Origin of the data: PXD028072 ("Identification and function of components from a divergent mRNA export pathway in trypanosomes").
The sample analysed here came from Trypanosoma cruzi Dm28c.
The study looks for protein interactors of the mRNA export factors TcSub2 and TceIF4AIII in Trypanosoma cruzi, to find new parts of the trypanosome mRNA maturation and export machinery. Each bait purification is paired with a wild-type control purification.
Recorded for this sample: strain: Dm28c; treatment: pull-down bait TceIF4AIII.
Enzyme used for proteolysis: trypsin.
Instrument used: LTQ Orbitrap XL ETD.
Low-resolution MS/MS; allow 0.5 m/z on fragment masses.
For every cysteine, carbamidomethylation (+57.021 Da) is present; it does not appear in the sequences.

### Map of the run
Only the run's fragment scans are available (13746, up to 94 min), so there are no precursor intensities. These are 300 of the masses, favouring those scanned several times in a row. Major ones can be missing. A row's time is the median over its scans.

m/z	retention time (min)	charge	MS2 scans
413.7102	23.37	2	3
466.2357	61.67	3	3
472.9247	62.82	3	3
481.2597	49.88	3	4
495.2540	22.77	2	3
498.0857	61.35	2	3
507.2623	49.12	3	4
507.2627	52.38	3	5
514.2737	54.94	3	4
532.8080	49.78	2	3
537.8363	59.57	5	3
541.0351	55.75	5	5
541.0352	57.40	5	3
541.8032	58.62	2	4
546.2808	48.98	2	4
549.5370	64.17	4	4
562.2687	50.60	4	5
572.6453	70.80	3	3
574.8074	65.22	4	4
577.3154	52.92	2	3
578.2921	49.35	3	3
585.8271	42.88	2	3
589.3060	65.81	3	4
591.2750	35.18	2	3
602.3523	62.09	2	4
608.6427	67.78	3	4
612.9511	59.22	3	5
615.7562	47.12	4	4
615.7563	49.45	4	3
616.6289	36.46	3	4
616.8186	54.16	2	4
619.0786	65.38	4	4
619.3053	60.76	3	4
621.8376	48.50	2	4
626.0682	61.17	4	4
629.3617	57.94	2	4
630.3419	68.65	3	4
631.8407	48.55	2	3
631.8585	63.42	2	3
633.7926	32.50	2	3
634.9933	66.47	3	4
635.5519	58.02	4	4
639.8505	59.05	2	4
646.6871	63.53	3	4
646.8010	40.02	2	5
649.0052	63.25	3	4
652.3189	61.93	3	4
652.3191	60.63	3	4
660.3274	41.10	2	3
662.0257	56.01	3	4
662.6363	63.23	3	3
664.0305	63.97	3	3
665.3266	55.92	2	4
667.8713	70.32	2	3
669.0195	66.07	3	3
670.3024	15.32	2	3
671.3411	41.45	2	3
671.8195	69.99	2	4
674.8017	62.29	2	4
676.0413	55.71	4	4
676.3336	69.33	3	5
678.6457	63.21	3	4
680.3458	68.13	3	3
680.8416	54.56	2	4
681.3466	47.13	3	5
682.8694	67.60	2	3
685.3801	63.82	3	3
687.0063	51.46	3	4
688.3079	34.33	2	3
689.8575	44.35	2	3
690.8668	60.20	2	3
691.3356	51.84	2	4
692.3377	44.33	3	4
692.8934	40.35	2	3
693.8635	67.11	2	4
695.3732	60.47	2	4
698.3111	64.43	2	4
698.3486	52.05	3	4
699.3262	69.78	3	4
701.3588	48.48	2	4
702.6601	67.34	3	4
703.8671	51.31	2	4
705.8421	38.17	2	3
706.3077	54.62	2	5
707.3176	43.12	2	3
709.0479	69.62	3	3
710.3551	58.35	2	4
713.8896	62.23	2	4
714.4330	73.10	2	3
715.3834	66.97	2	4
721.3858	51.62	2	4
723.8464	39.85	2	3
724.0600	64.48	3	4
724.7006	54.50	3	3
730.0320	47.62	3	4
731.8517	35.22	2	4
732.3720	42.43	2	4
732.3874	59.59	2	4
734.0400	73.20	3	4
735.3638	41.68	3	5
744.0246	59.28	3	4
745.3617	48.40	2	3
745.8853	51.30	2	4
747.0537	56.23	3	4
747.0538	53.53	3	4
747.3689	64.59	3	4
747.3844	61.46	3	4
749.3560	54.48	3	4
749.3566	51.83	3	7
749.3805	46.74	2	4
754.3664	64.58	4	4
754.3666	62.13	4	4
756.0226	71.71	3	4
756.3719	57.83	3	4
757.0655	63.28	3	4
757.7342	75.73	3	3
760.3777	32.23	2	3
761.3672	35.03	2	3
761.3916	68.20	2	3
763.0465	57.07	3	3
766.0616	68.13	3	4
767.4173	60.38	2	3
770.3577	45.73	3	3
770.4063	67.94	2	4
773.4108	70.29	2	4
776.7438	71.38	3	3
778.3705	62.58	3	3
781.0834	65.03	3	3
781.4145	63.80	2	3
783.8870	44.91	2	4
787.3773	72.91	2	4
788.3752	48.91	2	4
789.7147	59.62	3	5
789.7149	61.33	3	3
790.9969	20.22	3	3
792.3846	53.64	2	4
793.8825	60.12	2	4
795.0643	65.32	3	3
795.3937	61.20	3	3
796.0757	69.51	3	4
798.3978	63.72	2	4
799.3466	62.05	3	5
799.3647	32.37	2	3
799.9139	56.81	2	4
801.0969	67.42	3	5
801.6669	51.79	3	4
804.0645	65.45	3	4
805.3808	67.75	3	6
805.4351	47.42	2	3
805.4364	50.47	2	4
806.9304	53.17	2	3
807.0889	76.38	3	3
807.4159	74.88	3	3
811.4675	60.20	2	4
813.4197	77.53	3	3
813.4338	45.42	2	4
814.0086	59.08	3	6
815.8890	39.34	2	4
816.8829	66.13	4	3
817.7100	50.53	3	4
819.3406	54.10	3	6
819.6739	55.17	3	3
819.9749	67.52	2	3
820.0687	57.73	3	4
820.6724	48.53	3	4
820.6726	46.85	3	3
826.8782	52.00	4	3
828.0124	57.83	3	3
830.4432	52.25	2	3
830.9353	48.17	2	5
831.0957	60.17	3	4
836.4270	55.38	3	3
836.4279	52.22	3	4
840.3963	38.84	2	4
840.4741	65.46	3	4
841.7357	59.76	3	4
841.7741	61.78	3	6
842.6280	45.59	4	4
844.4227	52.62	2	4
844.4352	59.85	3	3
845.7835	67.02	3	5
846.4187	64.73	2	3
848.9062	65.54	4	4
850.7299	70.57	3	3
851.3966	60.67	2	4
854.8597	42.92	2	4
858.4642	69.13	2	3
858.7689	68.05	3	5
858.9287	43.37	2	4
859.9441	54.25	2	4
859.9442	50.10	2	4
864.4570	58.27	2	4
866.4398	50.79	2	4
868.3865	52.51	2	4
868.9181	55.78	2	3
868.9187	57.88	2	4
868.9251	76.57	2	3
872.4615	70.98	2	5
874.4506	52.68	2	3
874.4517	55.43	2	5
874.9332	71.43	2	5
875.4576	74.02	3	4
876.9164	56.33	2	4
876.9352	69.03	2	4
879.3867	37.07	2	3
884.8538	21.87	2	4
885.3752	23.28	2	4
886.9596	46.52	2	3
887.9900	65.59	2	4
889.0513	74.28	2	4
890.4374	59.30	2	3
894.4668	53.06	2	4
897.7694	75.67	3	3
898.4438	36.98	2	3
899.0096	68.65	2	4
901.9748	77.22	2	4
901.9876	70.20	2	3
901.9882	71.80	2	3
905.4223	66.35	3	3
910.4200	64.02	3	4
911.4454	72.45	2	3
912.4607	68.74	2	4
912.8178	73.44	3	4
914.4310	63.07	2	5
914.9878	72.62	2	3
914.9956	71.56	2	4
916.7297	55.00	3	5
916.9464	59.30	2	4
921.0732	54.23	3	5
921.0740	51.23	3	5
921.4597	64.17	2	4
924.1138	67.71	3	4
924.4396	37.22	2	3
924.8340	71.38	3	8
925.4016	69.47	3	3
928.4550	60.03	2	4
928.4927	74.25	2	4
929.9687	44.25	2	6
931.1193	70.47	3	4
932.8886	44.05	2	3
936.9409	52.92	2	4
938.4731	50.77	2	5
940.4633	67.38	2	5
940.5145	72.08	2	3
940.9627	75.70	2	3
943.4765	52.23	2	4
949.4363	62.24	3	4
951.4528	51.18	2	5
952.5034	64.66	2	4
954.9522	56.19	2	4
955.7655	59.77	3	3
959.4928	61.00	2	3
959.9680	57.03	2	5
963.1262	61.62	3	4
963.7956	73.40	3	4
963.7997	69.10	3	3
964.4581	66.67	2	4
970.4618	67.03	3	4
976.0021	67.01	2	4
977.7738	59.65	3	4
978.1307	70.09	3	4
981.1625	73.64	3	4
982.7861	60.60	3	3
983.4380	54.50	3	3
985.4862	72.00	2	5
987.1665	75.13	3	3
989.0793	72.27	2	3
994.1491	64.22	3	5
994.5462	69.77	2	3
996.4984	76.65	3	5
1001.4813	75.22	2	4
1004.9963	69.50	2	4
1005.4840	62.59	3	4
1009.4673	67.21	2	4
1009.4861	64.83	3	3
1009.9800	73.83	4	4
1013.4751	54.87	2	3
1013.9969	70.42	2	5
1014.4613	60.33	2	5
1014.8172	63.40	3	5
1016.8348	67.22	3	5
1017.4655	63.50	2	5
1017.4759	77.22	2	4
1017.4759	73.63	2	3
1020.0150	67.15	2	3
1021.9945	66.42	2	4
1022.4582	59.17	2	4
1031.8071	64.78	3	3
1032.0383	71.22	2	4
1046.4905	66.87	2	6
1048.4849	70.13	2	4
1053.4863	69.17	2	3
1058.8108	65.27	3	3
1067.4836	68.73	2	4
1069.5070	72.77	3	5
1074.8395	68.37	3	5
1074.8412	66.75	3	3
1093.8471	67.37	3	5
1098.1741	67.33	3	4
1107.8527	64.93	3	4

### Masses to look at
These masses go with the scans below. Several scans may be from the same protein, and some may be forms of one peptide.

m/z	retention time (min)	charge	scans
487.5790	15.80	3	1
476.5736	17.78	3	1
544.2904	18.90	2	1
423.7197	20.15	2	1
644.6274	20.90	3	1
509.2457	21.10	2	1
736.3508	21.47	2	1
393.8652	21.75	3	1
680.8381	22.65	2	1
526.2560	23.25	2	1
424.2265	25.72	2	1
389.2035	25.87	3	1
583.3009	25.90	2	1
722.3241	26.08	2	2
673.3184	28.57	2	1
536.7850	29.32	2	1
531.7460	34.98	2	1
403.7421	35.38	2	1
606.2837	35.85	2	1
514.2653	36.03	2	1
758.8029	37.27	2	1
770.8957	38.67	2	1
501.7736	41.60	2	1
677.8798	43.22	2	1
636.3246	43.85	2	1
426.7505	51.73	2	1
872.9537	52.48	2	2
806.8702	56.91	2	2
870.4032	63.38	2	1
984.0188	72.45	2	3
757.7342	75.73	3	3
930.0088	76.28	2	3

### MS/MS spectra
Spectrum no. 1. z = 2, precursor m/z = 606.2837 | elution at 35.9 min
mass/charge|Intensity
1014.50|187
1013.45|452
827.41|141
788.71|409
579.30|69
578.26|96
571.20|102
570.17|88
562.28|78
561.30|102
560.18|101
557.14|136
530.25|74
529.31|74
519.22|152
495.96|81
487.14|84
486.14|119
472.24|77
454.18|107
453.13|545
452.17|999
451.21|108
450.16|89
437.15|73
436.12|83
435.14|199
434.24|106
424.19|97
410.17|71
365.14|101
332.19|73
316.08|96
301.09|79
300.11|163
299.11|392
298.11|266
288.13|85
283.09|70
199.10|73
Proposed peptide: VVGESEEMGFK
Est. probability: 0.90
Assigned peaks:
mz,ion
827.41,y7
1013.45,y9
557.14,y10++
199.10,b2
472.24,b5
1014.50,y9 iso1

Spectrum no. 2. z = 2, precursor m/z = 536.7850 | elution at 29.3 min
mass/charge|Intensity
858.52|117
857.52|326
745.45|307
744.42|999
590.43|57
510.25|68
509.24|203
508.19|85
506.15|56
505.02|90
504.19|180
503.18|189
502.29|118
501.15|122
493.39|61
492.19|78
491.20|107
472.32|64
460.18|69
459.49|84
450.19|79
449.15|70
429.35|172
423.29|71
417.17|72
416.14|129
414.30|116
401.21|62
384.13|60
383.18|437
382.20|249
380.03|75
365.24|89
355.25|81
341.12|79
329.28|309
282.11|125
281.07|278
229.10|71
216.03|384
Proposed peptide: SQLPLNDASK
Est. probability: 0.90
Assigned peaks:
mz,ion
744.42,y7
857.52,y8
429.35,y8++
216.03,b2
329.28,b3
745.45,y7 iso1
858.52,y8 iso1

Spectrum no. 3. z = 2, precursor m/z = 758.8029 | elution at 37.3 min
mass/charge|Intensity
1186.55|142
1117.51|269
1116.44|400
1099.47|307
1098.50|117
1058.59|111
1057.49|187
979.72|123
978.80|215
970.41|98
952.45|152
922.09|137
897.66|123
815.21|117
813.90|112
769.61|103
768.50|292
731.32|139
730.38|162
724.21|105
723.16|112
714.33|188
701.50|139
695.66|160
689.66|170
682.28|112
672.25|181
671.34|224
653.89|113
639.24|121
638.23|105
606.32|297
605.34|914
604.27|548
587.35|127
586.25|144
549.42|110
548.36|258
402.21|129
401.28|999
Proposed peptide: NSEECEYGFPER
Est. probability: 0.99
Assigned peaks:
mz,ion
401.28,y3
548.36,y4
605.34,y5
768.50,y6
1057.49,y8
1186.55,y9
1116.44,b9
1098.50,b9-H2O
1099.47,b9-NH3
402.21,y3 iso1
549.42,y4 iso1
606.32,y5 iso1
769.61,y6 iso1
1058.59,y8 iso1
1117.51,b9 iso1

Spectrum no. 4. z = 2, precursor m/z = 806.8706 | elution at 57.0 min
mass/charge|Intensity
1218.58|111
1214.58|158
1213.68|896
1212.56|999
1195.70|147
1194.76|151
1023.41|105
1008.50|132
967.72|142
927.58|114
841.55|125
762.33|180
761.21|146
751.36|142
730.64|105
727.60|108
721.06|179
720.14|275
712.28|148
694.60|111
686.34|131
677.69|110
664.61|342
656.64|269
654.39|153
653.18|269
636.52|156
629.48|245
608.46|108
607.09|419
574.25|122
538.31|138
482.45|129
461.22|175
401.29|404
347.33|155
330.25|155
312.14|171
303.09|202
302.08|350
Proposed peptide: [+42.0106]-MQVPSTSDCVATFK
Est. probability: 0.90
Assigned peaks:
mz,ion
927.58,y8
1212.56,y11
607.09,y11++
656.64,y12++
302.08,b2
401.29,b3
686.34,b6
1218.58,b11
1213.68,y11 iso1

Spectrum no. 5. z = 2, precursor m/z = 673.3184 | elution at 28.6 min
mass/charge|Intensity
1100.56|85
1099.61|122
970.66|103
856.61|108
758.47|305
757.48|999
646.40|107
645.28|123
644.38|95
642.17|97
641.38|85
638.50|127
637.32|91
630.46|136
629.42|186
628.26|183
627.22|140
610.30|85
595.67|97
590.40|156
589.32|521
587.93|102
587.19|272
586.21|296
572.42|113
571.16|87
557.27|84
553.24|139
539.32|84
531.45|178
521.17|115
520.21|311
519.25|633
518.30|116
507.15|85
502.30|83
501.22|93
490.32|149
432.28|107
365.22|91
Proposed peptide: M[+15.9949]VENVPEPTADK
Est. probability: 0.90
Assigned peaks:
mz,ion
531.45,y5
757.48,y7
856.61,y8
970.66,y9
1099.61,y10
490.32,b4
589.32,b5
572.42,b5-NH3
590.40,b5 iso1
758.47,y7 iso1
1100.56,y10 iso1

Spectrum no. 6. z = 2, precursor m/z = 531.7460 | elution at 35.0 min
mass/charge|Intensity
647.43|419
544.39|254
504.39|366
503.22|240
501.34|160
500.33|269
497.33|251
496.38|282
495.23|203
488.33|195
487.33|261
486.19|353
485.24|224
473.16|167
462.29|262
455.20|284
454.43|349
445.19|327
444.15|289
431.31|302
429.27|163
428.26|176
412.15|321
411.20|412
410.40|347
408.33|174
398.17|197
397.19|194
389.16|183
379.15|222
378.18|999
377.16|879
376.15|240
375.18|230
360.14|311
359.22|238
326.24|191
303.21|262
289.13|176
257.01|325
Proposed peptide: ADADEVWTR
Est. probability: 0.90
Assigned peaks:
mz,ion
462.29,y3
496.38,y8++

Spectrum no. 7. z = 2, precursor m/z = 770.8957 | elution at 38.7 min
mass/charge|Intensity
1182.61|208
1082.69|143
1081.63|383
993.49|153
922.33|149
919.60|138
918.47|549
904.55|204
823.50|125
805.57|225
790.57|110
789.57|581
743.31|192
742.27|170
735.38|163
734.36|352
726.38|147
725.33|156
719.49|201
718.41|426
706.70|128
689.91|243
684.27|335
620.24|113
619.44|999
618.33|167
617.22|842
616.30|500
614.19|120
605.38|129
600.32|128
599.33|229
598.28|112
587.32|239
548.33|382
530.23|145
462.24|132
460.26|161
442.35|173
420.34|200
Proposed peptide: SGTLTYEAVAQTTAK
Est. probability: 0.99
Assigned peaks:
mz,ion
420.34,y4
548.33,y5
619.44,y6
718.41,y7
789.57,y8
918.47,y9
1081.63,y10
1182.61,y11
460.26,b5
823.50,b8
922.33,b9
993.49,b10
530.23,y5-H2O
605.38,b6-H2O
734.36,b7-H2O
904.55,b9-H2O
719.49,y7 iso1
735.38,b7-H2O iso1
790.57,y8 iso1
919.60,y9 iso1
1082.69,y10 iso1

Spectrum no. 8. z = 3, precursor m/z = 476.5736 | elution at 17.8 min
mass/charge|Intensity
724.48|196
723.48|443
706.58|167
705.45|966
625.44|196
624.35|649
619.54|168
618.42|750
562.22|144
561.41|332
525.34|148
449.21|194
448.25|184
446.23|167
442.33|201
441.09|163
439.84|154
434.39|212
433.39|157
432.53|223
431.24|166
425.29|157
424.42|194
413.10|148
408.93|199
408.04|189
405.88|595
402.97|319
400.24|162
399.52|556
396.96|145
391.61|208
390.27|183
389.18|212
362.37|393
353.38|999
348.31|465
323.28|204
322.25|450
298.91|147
Proposed peptide: MGHAGAVVSGGQGTAK
Est. probability: 0.90
Assigned peaks:
mz,ion
561.41,y6
618.42,y7
705.45,y8
353.38,y8++
402.97,y9++
525.34,b6
624.35,b7
723.48,b8
362.37,b8++
405.88,b9++
434.39,b10++
396.96,b9-H2O++
562.22,y6 iso1
619.54,y7 iso1
625.44,b7 iso1
706.58,y8 iso1
724.48,b8 iso1

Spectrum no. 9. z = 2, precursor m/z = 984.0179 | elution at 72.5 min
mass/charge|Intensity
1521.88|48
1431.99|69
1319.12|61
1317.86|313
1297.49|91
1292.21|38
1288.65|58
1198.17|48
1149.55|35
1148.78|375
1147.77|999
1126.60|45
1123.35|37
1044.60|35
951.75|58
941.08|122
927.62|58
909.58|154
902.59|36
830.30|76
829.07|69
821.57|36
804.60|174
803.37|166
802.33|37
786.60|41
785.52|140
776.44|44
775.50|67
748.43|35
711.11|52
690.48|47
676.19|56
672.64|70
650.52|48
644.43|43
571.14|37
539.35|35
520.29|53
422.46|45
Proposed peptide: AGMNYLGLPVFGTVTEAVK
Est. probability: 0.90
Assigned peaks:
mz,ion
804.60,y8
951.75,y9
1147.77,y11
1317.86,y13
1521.88,b15
520.29,b5-NH3
690.48,b7-NH3
803.37,b8-NH3
1148.78,y11 iso1

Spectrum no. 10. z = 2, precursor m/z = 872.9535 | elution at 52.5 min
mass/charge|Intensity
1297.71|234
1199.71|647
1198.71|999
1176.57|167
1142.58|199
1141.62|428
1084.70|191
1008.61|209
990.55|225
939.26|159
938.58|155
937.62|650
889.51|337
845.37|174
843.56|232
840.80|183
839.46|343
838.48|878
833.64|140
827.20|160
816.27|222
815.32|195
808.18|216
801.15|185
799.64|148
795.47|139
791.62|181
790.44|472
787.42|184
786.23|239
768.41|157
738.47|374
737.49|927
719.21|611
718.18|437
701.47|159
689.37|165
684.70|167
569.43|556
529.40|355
Proposed peptide: FGTAAVGGFVTPAPEAPR
Est. probability: 0.99
Assigned peaks:
mz,ion
569.43,y5
737.49,y7
838.48,y8
937.62,y9
1084.70,y10
1141.62,y11
1198.71,y12
1297.71,y13
799.64,y17++
1008.61,b11
1176.57,b13
529.40,b6-H2O
790.44,b9-H2O
889.51,b10-H2O
990.55,b11-H2O
738.47,y7 iso1
791.62,b9-H2O iso1
839.46,y8 iso1
938.58,y9 iso1
1142.58,y11 iso1
1199.71,y12 iso1

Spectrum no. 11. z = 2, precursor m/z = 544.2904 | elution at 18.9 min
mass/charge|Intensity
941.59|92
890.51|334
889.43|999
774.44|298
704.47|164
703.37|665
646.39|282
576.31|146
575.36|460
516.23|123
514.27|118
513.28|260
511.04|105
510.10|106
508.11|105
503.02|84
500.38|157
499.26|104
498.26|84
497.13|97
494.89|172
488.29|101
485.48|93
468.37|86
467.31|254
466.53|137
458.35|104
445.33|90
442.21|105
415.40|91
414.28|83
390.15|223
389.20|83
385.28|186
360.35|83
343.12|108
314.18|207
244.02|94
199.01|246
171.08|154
Proposed peptide: VVDAGASQNVK
Est. probability: 0.99
Assigned peaks:
mz,ion
360.35,y3
488.29,y4
575.36,y5
646.39,y6
703.37,y7
774.44,y8
889.43,y9
445.33,y9++
494.89,y10++
199.01,b2
314.18,b3
385.28,b4
442.21,b5
513.28,b6
941.59,b10
171.08,a2
414.28,a5
514.27,b6 iso1
576.31,y5 iso1
704.47,y7 iso1
890.51,y9 iso1

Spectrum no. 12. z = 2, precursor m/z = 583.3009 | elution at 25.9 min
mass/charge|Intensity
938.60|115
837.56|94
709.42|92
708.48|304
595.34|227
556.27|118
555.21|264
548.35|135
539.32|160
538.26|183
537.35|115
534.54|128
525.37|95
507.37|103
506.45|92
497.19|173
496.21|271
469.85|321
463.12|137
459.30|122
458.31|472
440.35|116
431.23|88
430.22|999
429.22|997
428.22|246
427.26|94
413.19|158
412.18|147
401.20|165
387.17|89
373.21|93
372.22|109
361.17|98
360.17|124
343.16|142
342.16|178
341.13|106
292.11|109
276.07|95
Proposed peptide: NLTELHPEGR
Est. probability: 0.99
Assigned peaks:
mz,ion
595.34,y5
708.48,y6
837.56,y7
938.60,y8
469.85,y8++
430.22,a4
440.35,y4-H2O or b4-H2O
458.31,y4 or b4
709.42,y6 iso1

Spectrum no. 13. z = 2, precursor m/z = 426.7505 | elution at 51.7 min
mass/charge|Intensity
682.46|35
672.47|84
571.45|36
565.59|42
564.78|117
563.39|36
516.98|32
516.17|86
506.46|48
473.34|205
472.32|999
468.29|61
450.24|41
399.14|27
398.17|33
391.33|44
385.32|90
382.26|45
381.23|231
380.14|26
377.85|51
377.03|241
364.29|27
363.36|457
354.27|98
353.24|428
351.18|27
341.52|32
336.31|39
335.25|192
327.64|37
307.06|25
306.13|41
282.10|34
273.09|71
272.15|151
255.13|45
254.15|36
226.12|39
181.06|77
Proposed peptide: [-17.0265]-QVAVSIPR
Est. probability: 0.99
Assigned peaks:
mz,ion
272.15,y2
385.32,y3
472.32,y4
571.45,y5
282.10,b3
381.23,b4
468.29,b5
255.13,y2-NH3
450.24,b5-H2O
563.39,b6-H2O
353.24,a4
382.26,b4 iso1
473.34,y4 iso1

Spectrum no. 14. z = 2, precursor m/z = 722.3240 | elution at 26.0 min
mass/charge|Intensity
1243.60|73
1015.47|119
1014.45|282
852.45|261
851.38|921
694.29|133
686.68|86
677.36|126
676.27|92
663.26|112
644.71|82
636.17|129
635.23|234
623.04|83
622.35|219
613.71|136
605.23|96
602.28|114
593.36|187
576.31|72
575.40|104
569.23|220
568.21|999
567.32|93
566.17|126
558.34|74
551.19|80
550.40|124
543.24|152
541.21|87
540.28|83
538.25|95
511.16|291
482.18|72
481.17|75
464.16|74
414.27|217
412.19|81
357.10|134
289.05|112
Proposed peptide: TVTQYPTDEM[+15.9949]SR
Est. probability: 0.90
Assigned peaks:
mz,ion
538.25,y4
851.38,y7
1014.45,y8
1243.60,y10
622.35,y10++
593.36,b5
635.23,y5-H2O
412.19,b4-H2O
575.40,b5-H2O
636.17,y5-H2O iso1
852.45,y7 iso1
1015.47,y8 iso1

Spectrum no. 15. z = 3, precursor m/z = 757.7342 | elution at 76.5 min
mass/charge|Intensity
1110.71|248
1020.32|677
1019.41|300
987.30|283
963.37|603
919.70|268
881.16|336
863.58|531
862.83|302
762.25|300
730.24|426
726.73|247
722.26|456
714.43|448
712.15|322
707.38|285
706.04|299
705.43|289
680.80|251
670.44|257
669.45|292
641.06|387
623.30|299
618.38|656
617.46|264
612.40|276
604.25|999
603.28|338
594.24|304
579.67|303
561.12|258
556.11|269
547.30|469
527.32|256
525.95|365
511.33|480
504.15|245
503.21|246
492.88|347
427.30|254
Proposed peptide: AAGVIVSESPAQLGELMAEAISK
Est. probability: 0.90
Assigned peaks:
mz,ion
547.30,y5
618.38,y6
680.80,y13++
881.16,y17++
987.30,y19++
511.33,b6
1110.71,b12
556.11,b12++
612.40,b13++
641.06,b14++
705.43,b15++
762.25,b16++
963.37,b20++
1019.41,b21++

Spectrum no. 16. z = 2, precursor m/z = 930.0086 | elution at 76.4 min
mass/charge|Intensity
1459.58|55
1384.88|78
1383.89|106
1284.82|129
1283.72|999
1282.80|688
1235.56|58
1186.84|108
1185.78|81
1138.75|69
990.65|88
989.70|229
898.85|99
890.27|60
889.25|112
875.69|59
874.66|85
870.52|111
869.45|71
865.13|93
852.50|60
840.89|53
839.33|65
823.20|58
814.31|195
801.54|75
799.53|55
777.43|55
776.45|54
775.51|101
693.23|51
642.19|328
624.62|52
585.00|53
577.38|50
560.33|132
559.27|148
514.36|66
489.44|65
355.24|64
Proposed peptide: LTNM[+15.9949]TPPVDVFNLLLR
Est. probability: 0.99
Assigned peaks:
mz,ion
514.36,y4
775.51,y6
874.66,y7
989.70,y8
1185.78,y10
1282.80,y11
642.19,y11++
1383.89,y12
823.20,y14++
577.38,b5
870.52,b8
559.27,b5-H2O
852.50,b8-H2O
776.45,y6 iso1
875.69,y7 iso1
990.65,y8 iso1
1384.88,y12 iso1

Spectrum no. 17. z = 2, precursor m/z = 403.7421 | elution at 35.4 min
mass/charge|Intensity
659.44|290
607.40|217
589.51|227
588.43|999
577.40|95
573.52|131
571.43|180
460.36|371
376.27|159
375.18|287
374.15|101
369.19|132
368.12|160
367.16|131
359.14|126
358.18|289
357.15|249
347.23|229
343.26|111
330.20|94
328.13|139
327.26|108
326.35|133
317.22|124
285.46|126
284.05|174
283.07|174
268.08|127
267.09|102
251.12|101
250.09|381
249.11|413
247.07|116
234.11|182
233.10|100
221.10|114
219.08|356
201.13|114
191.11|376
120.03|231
Proposed peptide: FAQLLSK
Est. probability: 0.98
Assigned peaks:
mz,ion
234.11,y2
460.36,y4
588.43,y5
659.44,y6
219.08,b2
573.52,b5
571.43,y5-NH3
201.13,b2-H2O
191.11,a2
330.20,b3-NH3 or y3-NH3
347.23,b3 or y3
589.51,y5 iso1

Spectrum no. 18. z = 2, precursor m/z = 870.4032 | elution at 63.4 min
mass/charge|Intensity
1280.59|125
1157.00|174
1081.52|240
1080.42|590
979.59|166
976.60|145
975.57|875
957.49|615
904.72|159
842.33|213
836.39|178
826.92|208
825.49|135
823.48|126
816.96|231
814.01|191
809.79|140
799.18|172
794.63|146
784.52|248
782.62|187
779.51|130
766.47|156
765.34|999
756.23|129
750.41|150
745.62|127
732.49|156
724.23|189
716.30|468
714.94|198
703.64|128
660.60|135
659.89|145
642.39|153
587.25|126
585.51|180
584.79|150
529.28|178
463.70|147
Proposed peptide: SCVLSITDVGDSDITSA
Est. probability: 0.90
Assigned peaks:
mz,ion
765.34,y8
979.59,y10
1080.42,y11
1280.59,y13
660.60,b6
975.57,b9
529.28,b5-H2O
642.39,b6-H2O
957.49,b9-H2O
766.47,y8 iso1
976.60,b9 iso1
1081.52,y11 iso1

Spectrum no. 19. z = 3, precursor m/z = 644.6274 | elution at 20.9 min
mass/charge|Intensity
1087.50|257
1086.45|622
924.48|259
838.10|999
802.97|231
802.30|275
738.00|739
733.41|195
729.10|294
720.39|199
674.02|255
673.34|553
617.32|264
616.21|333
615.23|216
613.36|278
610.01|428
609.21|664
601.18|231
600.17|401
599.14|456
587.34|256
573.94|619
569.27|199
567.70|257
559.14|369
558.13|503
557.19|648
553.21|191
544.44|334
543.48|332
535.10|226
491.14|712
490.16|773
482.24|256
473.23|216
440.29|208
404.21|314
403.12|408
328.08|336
Proposed peptide: EQAEEQAREQTEEQAR
Est. probability: 0.90
Assigned peaks:
mz,ion
733.41,y6
573.94,y9++
609.21,y10++
673.34,y11++
738.00,y12++
802.30,y13++
838.10,y14++
587.34,b5
615.23,y5-NH3
440.29,b4-H2O
569.27,b5-H2O
924.48,b8-H2O

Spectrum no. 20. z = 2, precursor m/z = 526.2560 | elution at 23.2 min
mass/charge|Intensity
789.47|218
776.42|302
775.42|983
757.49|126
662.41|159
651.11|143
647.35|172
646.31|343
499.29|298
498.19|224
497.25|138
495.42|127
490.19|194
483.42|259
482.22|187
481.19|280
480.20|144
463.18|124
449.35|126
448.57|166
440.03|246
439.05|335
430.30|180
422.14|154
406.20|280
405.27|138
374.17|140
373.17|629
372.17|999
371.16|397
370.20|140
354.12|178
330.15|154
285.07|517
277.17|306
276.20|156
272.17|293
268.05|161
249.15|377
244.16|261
Proposed peptide: LYEESGTPR
Est. probability: 0.99
Assigned peaks:
mz,ion
272.17,y2
430.30,y4
646.31,y6
775.42,y7
277.17,b2
406.20,b3
499.29,y5-H2O
249.15,a2
647.35,y6 iso1
776.42,y7 iso1

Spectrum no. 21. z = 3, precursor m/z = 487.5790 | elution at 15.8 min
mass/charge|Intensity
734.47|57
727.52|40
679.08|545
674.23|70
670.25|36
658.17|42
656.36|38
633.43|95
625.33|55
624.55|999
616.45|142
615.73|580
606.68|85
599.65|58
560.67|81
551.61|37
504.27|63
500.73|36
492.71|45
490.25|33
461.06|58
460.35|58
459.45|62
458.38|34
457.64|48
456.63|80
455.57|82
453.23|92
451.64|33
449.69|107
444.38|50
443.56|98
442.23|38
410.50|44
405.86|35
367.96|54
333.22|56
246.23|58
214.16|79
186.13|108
Proposed peptide: NVQKGEATEEEVK
Est. probability: 0.99
Assigned peaks:
mz,ion
246.23,y2
504.27,y4
633.43,y5
734.47,y6
560.67,y10++
624.55,y11++
449.69,y12+++
214.16,b2
656.36,b6
727.52,b7
453.23,b4-NH3
186.13,a2

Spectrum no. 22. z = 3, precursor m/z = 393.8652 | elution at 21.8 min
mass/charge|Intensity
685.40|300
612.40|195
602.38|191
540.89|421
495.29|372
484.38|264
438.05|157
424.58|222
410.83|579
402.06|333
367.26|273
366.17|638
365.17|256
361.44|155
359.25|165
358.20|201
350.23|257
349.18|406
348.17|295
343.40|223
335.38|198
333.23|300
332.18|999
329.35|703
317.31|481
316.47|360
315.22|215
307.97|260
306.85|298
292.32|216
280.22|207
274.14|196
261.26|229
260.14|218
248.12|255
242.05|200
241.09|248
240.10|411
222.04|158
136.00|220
Proposed peptide: VLHGDYYANK
Est. probability: 0.99
Assigned peaks:
mz,ion
261.26,y2
332.18,y3
495.29,y4
248.12,y4++
484.38,y8++
540.89,y9++
685.40,b6
343.40,b6++
424.58,b7++
315.22,y3-NH3
136.00,Y immonium

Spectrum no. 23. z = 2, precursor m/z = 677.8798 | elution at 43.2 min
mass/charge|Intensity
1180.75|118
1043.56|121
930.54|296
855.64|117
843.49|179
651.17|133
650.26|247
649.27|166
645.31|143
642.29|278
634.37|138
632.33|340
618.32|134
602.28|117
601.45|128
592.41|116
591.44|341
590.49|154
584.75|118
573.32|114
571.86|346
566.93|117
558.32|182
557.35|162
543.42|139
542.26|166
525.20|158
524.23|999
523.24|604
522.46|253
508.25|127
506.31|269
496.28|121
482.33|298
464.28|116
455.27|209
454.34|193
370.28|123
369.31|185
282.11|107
Proposed peptide: LVVISSNCPPIR
Est. probability: 0.99
Assigned peaks:
mz,ion
482.33,y4
642.29,y5
843.49,y7
930.54,y8
1043.56,y9
522.46,y9++
571.86,y10++
1180.75,b11
464.28,y4-H2O

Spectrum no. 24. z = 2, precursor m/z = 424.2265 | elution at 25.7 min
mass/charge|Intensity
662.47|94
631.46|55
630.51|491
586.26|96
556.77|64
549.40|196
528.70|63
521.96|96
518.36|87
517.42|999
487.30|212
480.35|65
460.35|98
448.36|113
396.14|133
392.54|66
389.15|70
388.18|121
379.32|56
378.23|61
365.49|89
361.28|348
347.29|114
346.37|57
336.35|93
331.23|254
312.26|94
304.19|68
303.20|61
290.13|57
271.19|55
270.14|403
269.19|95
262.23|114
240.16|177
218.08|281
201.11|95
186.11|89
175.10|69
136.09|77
Proposed peptide: GCIGVVSR
Est. probability: 0.99
Assigned peaks:
mz,ion
175.10,y1
262.23,y2
361.28,y3
460.35,y4
517.42,y5
630.51,y6
218.08,b2
331.23,b3
388.18,b4
487.30,b5
586.26,b6
303.20,a3
518.36,y5 iso1
631.46,y6 iso1

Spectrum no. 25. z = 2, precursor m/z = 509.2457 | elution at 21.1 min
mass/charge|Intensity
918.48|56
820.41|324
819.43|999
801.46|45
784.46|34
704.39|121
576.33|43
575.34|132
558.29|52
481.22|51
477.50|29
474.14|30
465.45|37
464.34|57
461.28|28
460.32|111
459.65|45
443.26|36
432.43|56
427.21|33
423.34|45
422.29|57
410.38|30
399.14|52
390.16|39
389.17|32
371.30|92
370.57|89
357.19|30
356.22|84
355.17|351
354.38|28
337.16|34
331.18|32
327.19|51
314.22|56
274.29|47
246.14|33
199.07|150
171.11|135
Proposed peptide: VVDEDGEVR
Est. probability: 0.99
Assigned peaks:
mz,ion
274.29,y2
460.32,y4
575.34,y5
704.39,y6
819.43,y7
410.38,y7++
918.48,y8
199.07,b2
314.22,b3
801.46,y7-H2O
171.11,a2
461.28,y4 iso1
576.33,y5 iso1
820.41,y7 iso1

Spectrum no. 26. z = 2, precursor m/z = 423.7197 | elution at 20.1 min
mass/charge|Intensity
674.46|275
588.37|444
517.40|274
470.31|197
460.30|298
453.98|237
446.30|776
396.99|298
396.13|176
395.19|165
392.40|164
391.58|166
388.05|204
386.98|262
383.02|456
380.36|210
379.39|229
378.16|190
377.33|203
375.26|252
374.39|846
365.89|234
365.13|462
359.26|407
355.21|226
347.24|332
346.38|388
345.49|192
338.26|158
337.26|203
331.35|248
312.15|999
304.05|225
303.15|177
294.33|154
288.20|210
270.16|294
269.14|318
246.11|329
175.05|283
Proposed peptide: none found

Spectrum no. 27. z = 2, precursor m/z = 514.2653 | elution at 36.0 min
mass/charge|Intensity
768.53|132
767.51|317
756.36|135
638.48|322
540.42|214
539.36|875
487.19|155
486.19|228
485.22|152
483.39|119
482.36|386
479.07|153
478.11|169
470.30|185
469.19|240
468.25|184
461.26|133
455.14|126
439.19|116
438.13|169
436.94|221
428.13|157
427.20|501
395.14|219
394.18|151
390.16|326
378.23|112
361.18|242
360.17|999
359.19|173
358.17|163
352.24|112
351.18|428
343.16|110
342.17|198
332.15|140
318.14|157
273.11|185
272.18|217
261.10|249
Proposed peptide: MEEVGPIPR
Est. probability: 0.99
Assigned peaks:
mz,ion
272.18,y2
482.36,y4
539.36,y5
638.48,y6
767.51,y7
261.10,b2
390.16,b3
756.36,b7
461.26,a4
483.39,y4 iso1
540.42,y5 iso1
768.53,y7 iso1

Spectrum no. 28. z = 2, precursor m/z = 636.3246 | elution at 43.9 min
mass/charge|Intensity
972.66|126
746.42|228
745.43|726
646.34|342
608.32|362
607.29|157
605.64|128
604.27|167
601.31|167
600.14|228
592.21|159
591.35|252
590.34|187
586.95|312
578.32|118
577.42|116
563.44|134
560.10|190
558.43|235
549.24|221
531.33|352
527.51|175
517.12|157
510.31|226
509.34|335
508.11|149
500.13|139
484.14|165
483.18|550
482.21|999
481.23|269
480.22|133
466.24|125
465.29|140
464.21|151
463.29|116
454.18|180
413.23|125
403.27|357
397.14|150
Proposed peptide: EGINIVDQPMR
Est. probability: 0.99
Assigned peaks:
mz,ion
403.27,y3
531.33,y4
646.34,y5
745.43,y6
972.66,y8
397.14,b4-NH3
509.34,b5-H2O
608.32,b6-H2O
746.42,y6 iso1

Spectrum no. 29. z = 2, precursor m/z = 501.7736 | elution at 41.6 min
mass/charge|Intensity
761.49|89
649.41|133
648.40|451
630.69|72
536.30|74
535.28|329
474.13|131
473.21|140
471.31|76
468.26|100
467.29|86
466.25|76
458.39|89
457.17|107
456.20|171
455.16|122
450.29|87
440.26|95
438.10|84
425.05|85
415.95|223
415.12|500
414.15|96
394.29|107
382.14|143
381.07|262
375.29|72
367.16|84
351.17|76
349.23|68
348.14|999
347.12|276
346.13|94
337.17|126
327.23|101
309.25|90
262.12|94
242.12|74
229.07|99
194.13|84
Proposed peptide: GPSIICLSR
Est. probability: 0.99
Assigned peaks:
mz,ion
262.12,y2
375.29,y3
535.28,y4
648.40,y5
761.49,y6
242.12,b3
468.26,b5
337.17,b4-H2O
450.29,b5-H2O
327.23,a4
440.26,a5
536.30,y4 iso1
649.41,y5 iso1

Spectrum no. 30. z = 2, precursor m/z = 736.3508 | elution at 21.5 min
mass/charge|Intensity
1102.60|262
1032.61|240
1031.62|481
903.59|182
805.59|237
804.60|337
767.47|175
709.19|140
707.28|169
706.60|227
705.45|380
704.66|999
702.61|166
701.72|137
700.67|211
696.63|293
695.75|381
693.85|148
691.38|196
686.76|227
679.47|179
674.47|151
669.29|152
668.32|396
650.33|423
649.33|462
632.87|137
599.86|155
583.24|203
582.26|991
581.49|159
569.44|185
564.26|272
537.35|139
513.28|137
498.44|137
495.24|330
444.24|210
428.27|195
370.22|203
Proposed peptide: [+27.9949]-M[+15.9949]GHAGAVVSGGQGTAK
Est. probability: 0.40
Assigned peaks:
mz,ion
705.45,y8
804.60,y9
903.59,y10
1031.62,y12
1102.60,y13
649.33,y15++
370.22,b3
569.44,b6
668.32,b7
767.47,b8
669.29,b7 iso1
706.60,y8 iso1
1032.61,y12 iso1

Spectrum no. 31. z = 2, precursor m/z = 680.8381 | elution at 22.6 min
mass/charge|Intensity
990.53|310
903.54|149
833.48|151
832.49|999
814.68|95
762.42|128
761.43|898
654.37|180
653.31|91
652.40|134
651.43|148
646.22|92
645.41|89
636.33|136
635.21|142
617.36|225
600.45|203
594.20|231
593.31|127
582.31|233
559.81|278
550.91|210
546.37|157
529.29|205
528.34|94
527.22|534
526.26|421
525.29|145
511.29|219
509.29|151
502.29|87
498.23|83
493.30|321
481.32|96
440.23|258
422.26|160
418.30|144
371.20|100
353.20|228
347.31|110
Proposed peptide: ELQSAASGAQAAEK
Est. probability: 0.99
Assigned peaks:
mz,ion
347.31,y3
418.30,y4
546.37,y5
617.36,y6
761.43,y8
832.49,y9
903.54,y10
990.53,y11
559.81,y12++
371.20,b3
529.29,b5
600.45,b6
353.20,b3-H2O
440.23,b4-H2O
511.29,b5-H2O
582.31,b6-H2O
762.42,y8 iso1
833.48,y9 iso1

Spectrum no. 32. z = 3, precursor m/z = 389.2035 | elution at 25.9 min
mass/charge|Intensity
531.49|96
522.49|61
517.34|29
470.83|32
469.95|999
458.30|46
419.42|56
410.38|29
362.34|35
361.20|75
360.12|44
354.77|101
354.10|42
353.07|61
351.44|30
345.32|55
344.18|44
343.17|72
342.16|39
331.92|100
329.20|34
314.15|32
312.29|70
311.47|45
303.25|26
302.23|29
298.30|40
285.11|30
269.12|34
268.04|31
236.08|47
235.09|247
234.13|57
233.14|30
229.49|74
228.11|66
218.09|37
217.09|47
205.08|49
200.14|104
Proposed peptide: NLTELHPEGR
Est. probability: 0.99
Assigned peaks:
mz,ion
361.20,y3
469.95,y8++
228.11,b2
329.20,b3
200.14,a2
354.77,y6++ or b6++

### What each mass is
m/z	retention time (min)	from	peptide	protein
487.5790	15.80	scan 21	NVQKGEATEEEVK	60S ribosomal protein L13 (V5BX72)
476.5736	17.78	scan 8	MGHAGAVVSGGQGTAK	Succinate--CoA ligase [ADP-forming] subunit alpha, mitochondrial (A0A2V2VS81)
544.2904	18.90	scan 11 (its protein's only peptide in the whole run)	VVDAGASQNVK	Nuclear receptor binding factor (V5DBG0) (rests on one peptide)
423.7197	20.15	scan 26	unlabelled	-
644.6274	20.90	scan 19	EQAEEQAREQTEEQAR	Putative retrotransposon hot spot (RHS) protein (A0A2V2VEA7)
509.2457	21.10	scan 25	VVDEDGEVR	Tricarboxylate carrier (V5BCG0)
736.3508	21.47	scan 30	[+27.9949]-M[+15.9949]GHAGAVVSGGQGTAK (only a guess)	Succinate--CoA ligase [ADP-forming] subunit alpha, mitochondrial (A0A2V2VS81), if the peptide is right
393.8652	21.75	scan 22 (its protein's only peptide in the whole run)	VLHGDYYANK	Eukaryotic translation initiation factor 3 subunit (V5BLM5) (rests on one peptide)
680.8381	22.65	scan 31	ELQSAASGAQAAEK	Heat shock protein (V5DQB4)
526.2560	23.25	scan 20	LYEESGTPR	Transaldolase (V5BHK0)
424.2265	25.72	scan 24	GCIGVVSR	Succinate--CoA ligase [ADP-forming] subunit alpha, mitochondrial (A0A2V2VS81)
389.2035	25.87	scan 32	NLTELHPEGR	a variant or close relative of Putative retrotransposon hot spot (RHS) protein (A0A2V2VEA7)
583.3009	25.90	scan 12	NLTELHPEGR	a variant or close relative of Putative retrotransposon hot spot (RHS) protein (A0A2V2VEA7)
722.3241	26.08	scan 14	TVTQYPTDEM[+15.9949]SR	Putative retrotransposon hot spot (RHS) protein (A0A2V2VEA7)
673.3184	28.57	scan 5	M[+15.9949]VENVPEPTADK	Heat shock protein (V5DQB4)
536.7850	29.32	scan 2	SQLPLNDASK	Transketolase (V5BF33)
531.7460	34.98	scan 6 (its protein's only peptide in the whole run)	ADADEVWTR	Putative microtubule-associated protein (A0A2V2VEL4) (rests on one peptide)
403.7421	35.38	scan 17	FAQLLSK	CYP51
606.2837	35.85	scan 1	VVGESEEMGFK	Heat shock protein (V5DQB4)
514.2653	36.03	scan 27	MEEVGPIPR	a variant or close relative of Putative retrotransposon hot spot (RHS) protein (A0A2V2VEA7)
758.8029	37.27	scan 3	NSEECEYGFPER	Activated protein kinase C receptor homolog (V5BDQ2)
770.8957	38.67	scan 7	SGTLTYEAVAQTTAK	Succinate--CoA ligase [ADP-forming] subunit alpha, mitochondrial (A0A2V2VS81)
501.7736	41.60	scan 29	GPSIICLSR	Transketolase (V5BF33)
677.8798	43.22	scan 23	LVVISSNCPPIR	Putative 60S ribosomal protein L30 (A0A2V2WSG1)
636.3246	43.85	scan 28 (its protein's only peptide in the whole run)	EGINIVDQPMR	NADH-cytochrome b5 reductase (V5B8B1) (rests on one peptide)
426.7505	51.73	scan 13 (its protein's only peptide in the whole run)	[-17.0265]-QVAVSIPR	Zn-finger protein (V5DD36) (rests on one peptide)
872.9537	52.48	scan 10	FGTAAVGGFVTPAPEAPR	60S ribosomal protein L13 (V5BX72)
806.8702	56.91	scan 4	[+42.0106]-MQVPSTSDCVATFK	GTP-binding nuclear protein (A0A2V2WJU9)
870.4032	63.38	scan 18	SCVLSITDVGDSDITSA	Putative 60S ribosomal protein L30 (A0A2V2WSG1)
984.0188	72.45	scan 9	AGMNYLGLPVFGTVTEAVK	Succinate--CoA ligase [ADP-forming] subunit alpha, mitochondrial (A0A2V2VS81)
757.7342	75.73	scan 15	AAGVIVSESPAQLGELMAEAISK	Succinate--CoA ligase [ADP-forming] subunit alpha, mitochondrial (A0A2V2VS81)
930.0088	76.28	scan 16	LTNM[+15.9949]TPPVDVFNLLLR	Putative retrotransposon hot spot (RHS) protein (A0A2V2VEA7)

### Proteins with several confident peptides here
- Scans 1, 5 and 31: 3 peptides of Heat shock protein (TCDM_01572, V5DQB4). These scans cover residues 109-119, 220-233 and 740-751 of its 751 residues.
- Scans 2 and 29: 2 peptides of Transketolase (TCDM_07253, V5BF33). These scans cover residues 344-353 and 514-522 of its 672 residues.
- Scans 7, 8, 9, 15 and 24: 5 peptides of Succinate--CoA ligase [ADP-forming] subunit alpha, mitochondrial (C4B63_11g8, A0A2V2VS81). These scans cover residues 50-68, 153-175, 253-268 and 276-298 of its 303 residues. Scan 30 may belong here too.
- Scans 10 and 21: 2 peptides of 60S ribosomal protein L13 (TCDM_00273, V5BX72). These scans cover residues 137-149 and 158-175 of its 218 residues.
- Scans 12, 14, 16, 19, 27 and 32: 5 peptides of Putative retrotransposon hot spot (RHS) protein (C4B63_24g365, A0A2V2VEA7) or of its close relatives.
- Scans 18 and 23: 2 peptides of Putative 60S ribosomal protein L30 (C3747_62g140, A0A2V2WSG1). These scans cover residues 43-54 and 89-105 of its 105 residues.